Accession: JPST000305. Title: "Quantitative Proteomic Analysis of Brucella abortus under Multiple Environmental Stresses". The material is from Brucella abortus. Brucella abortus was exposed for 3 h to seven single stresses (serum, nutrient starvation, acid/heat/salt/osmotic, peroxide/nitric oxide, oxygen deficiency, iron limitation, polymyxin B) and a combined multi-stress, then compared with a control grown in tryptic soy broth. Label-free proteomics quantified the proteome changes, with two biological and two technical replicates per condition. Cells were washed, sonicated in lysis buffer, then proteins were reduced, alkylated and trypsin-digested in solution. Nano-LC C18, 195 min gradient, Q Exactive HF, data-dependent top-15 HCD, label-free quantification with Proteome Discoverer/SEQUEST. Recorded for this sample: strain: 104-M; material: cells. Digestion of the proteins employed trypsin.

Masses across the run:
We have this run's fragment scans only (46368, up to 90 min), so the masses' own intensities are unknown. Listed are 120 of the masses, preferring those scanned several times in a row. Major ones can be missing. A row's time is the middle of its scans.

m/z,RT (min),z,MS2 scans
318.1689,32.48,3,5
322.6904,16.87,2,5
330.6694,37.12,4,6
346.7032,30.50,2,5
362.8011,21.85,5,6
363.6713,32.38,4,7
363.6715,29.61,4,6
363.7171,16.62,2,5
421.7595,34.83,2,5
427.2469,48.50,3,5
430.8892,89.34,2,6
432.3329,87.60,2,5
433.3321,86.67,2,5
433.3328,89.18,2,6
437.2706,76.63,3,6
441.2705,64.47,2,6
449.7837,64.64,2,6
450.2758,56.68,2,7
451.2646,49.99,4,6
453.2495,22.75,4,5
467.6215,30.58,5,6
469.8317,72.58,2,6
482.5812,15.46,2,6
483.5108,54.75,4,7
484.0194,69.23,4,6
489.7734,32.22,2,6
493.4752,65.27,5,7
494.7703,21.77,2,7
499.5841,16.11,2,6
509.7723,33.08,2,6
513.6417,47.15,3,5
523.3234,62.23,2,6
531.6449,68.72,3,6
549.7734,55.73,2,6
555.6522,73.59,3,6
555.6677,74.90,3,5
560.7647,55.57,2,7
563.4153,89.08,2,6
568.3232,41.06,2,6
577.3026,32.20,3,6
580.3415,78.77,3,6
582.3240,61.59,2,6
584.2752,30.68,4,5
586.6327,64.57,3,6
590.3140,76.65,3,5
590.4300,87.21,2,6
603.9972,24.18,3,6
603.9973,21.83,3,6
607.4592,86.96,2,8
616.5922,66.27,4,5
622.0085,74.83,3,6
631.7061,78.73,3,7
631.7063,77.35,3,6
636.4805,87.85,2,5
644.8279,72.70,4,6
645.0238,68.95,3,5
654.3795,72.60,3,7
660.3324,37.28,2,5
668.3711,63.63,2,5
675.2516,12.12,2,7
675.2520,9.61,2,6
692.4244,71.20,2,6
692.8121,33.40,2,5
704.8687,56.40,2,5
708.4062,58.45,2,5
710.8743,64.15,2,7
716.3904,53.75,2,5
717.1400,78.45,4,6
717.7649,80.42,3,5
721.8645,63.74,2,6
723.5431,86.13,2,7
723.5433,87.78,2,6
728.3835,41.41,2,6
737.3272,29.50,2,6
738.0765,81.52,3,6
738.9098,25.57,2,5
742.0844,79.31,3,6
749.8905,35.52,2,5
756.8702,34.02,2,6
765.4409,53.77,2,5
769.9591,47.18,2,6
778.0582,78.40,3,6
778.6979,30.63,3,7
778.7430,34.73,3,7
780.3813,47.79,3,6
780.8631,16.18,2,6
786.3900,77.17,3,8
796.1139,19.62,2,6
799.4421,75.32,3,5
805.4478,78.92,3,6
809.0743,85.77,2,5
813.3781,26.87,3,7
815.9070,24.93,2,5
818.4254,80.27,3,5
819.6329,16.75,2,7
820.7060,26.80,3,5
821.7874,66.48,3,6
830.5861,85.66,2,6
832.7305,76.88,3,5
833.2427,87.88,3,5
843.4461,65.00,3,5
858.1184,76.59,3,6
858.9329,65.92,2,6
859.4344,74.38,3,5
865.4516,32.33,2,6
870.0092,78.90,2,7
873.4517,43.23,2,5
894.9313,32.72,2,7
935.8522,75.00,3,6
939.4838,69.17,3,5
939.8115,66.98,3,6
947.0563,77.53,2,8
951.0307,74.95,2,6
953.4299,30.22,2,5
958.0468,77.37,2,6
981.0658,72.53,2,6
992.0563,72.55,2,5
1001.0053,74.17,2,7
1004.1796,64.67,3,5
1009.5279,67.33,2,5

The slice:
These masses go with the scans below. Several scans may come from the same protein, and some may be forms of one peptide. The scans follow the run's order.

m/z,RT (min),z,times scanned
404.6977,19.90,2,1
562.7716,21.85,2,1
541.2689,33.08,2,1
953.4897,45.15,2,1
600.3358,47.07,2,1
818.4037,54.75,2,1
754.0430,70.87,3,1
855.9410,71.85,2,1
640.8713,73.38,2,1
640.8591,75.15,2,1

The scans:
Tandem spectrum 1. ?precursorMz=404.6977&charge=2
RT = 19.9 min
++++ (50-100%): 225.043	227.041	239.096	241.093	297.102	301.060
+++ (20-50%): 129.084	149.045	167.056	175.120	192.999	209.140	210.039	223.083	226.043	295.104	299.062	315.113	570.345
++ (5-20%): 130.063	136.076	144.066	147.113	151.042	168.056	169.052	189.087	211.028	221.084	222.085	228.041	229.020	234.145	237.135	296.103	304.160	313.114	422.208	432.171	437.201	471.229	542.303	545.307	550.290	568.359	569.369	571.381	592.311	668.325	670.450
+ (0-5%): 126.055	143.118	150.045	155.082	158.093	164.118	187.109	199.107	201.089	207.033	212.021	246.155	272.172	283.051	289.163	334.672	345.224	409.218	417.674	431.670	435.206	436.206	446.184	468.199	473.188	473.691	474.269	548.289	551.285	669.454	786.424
Ions assigned:
- 147.113: y(1)
- 234.145: y(2)
- 422.208: y(4)
- 592.311: y(6)
- 189.087: a(2)
Best candidate: DTGIGMSK
ID confidence: 0.45
Protein: Cell-division control histidine kinase PdhS (pdhS, Q57BR6), if the peptide is right

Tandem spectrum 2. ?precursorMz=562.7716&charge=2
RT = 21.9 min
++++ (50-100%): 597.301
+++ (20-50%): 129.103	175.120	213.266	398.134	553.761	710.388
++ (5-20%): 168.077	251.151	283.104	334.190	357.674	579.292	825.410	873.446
Ions assigned:
- 175.120: y(1)
- 597.301: y(5)
- 710.388: y(6)
- 825.410: y(7)
- 579.292: y(5)-H2O
- 168.077: b(2)-H2O
- 283.104: b(3)-NH3
- 398.134: b(4)-NH3
- 553.761: p-H2O++
Best candidate: QGNDIGTTYR
ID confidence: 0.90
Protein: Peptide methionine sulfoxide reductase MsrA (msrA, Q576P8)

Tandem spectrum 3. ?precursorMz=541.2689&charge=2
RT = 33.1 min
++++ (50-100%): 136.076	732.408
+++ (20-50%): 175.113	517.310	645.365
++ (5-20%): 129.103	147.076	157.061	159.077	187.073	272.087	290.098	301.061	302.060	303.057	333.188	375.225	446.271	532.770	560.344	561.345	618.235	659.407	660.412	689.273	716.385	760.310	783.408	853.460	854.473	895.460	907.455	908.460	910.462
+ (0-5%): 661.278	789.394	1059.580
Ions assigned:
- 333.188: y(3)
- 446.271: y(4)
- 517.310: y(5)
- 645.365: y(6)
- 732.408: y(7)
- 895.460: y(8)
- 187.073: b(2)
- 159.077: a(2)
- 136.076: imm(Y)
Best candidate: DAYSQALASR
ID confidence: 0.99
Protein: Peptide methionine sulfoxide reductase MsrA (msrA, Q576P8)

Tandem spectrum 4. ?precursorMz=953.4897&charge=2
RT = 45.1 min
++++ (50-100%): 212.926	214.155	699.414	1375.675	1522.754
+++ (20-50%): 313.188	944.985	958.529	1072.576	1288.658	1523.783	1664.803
Ions assigned:
- 699.414: y(7)
- 958.529: y(10)
- 1072.576: y(11)
- 1288.658: y(13)
- 1375.675: y(14)
- 1522.754: y(15)
- 1664.803: y(17)
- 313.188: b(3)
- 214.155: a(2)
- 944.985: p-NH3++
Best candidate: QIAAFSSENTSAPSAVAVR
ID confidence: 0.90
Protein: Cell-division control histidine kinase PdhS (pdhS, Q57BR6)

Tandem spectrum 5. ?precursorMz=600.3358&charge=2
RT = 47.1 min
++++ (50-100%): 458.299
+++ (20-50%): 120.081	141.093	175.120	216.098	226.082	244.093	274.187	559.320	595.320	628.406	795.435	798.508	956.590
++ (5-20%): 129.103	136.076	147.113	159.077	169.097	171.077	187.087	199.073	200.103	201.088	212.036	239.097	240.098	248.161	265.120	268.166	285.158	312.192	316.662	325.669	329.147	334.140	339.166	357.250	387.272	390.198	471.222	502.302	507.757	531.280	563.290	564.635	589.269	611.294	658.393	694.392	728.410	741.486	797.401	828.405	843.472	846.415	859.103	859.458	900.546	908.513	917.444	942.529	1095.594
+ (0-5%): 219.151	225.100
Ions assigned:
- 147.113: y(1)
- 248.161: y(2)
- 458.299: y(4)
- 628.406: y(6)
- 741.486: y(7)
- 798.508: y(8)
- 244.093: b(2)
- 129.103: y(1)-H2O
- 226.082: b(2)-H2O
- 216.098: a(2)
- 268.166: int(GLP)
- 312.192: int(PLT)
Best candidate: NEGTGLGLPLTK
ID confidence: 0.99
Protein: Cell-division control histidine kinase PdhS (pdhS, Q57BR6)

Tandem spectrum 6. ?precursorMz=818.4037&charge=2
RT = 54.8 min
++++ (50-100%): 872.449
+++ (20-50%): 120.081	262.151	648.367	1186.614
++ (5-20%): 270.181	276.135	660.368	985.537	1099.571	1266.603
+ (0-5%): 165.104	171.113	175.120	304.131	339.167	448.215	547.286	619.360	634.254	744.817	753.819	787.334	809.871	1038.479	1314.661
Ions assigned:
- 175.120: y(1)
- 262.151: y(2)
- 448.215: y(4)
- 547.286: y(5)
- 660.368: y(6)
- 872.449: y(8)
- 985.537: y(9)
- 1099.571: y(10)
- 1186.614: y(11)
- 1314.661: y(12)
- 304.131: b(3)-H2O
- 634.254: b(6)-NH3
- 171.113: int(VA)
- 276.135: int(FQ)
- 120.081: imm(F)
Best candidate: SSFQSNLPDIVADSR
ID confidence: 0.99
Protein: Cell-division control histidine kinase PdhS (pdhS, Q57BR6)

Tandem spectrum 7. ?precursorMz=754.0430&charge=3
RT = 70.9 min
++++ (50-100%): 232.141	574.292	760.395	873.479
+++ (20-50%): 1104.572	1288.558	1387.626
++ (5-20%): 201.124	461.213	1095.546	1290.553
Ions assigned:
- 232.141: y(2)
- 461.213: y(4)
- 574.292: y(5)
- 760.395: y(7)
- 873.479: y(8)
- 1288.558: b(13)
- 1387.626: b(14)
- 201.124: int(LS)
Best candidate: AAMDYLHGLSGN[+0.9840]GVLSVLNDGR
ID confidence: 0.90
Protein: Cell-division control histidine kinase PdhS (pdhS, Q57BR6)

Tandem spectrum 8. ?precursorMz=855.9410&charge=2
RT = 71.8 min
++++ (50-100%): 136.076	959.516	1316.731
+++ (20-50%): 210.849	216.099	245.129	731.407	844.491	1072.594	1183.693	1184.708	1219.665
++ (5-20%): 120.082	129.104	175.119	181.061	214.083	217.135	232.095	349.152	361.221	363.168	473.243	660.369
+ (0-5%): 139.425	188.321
Ions assigned:
- 175.119: y(1)
- 361.221: y(3)
- 660.369: y(6)
- 731.407: y(7)
- 844.491: y(8)
- 959.516: y(9)
- 1072.594: y(10)
- 1219.665: y(11)
- 1316.731: y(12)
- 232.095: b(3)
- 214.083: b(3)-H2O
- 217.135: int(PF-CO)
- 245.129: int(PF)
- 473.243: int(PFID)
- 120.082: imm(F)
- 136.076: imm(Y)
Best candidate: SGSYPFIDIAALDSVR
ID confidence: 0.99
Protein: Cell-division control histidine kinase PdhS (pdhS, Q57BR6)

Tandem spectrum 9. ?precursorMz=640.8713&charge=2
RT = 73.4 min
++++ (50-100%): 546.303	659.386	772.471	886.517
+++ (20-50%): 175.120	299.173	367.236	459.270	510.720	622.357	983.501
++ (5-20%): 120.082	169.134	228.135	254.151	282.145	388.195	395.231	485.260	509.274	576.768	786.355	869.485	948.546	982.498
Ions assigned:
- 175.120: y(1)
- 459.270: y(4)
- 546.303: y(5)
- 659.386: y(6)
- 772.471: y(7)
- 886.517: y(8)
- 282.145: b(3)
- 395.231: b(4)
- 509.274: b(5)
- 622.357: b(6)
- 869.485: y(8)-NH3
- 254.151: a(3)
- 367.236: a(4)
- 228.135: int(LN)
- 299.173: int(ALN)
Best candidate: [-17.0265]-QVALNLLSNAVR
ID confidence: 0.99
Protein: Cell-division control histidine kinase PdhS (pdhS, Q57BR6)

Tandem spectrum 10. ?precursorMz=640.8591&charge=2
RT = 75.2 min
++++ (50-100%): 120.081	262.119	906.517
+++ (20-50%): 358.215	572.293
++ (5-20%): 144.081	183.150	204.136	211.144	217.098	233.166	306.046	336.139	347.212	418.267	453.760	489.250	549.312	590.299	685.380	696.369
Ions assigned:
- 204.136: y(2)
- 418.267: y(4)
- 549.312: y(5)
- 696.369: y(6)
- 906.517: y(8)
- 453.760: y(8)++
- 262.119: b(3)
- 183.150: int(IP-CO)
- 211.144: int(IP)
- 358.215: int(FIP)
- 489.250: int(PLFM)
- 590.299: int(PLFMT)
- 120.081: imm(F)
Best candidate: GGFIPLFMTIGK
ID confidence: 0.99
Protein: Cell-division control histidine kinase PdhS (pdhS, Q57BR6)

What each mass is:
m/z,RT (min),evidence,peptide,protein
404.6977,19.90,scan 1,DTGIGMSK (only a guess),"pdhS, if the peptide is right"
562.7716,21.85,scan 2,QGNDIGTTYR,msrA
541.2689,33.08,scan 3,DAYSQALASR,msrA
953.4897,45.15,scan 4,QIAAFSSENTSAPSAVAVR,pdhS
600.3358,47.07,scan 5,NEGTGLGLPLTK,pdhS
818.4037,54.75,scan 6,SSFQSNLPDIVADSR,pdhS
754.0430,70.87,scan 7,AAMDYLHGLSGN[+0.9840]GVLSVLNDGR,pdhS
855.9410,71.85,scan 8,SGSYPFIDIAALDSVR,pdhS
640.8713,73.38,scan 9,[-17.0265]-QVALNLLSNAVR,pdhS
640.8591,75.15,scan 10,GGFIPLFMTIGK,pdhS

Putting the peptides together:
- Scans 2 and 3: 2 peptides of Peptide methionine sulfoxide reductase MsrA (msrA, Q576P8). These scans cover residues 132-141 and 160-169 of its 218 residues.
- Scans 4, 5, 6, 7, 8, 9 and 10: 7 peptides of Cell-division control histidine kinase PdhS (pdhS, Q57BR6). These scans cover residues 2-17, 69-87, 717-738, 747-758, 899-913, 917-928 and 990-1001 of its 1035 residues. Scan 1 may belong here too.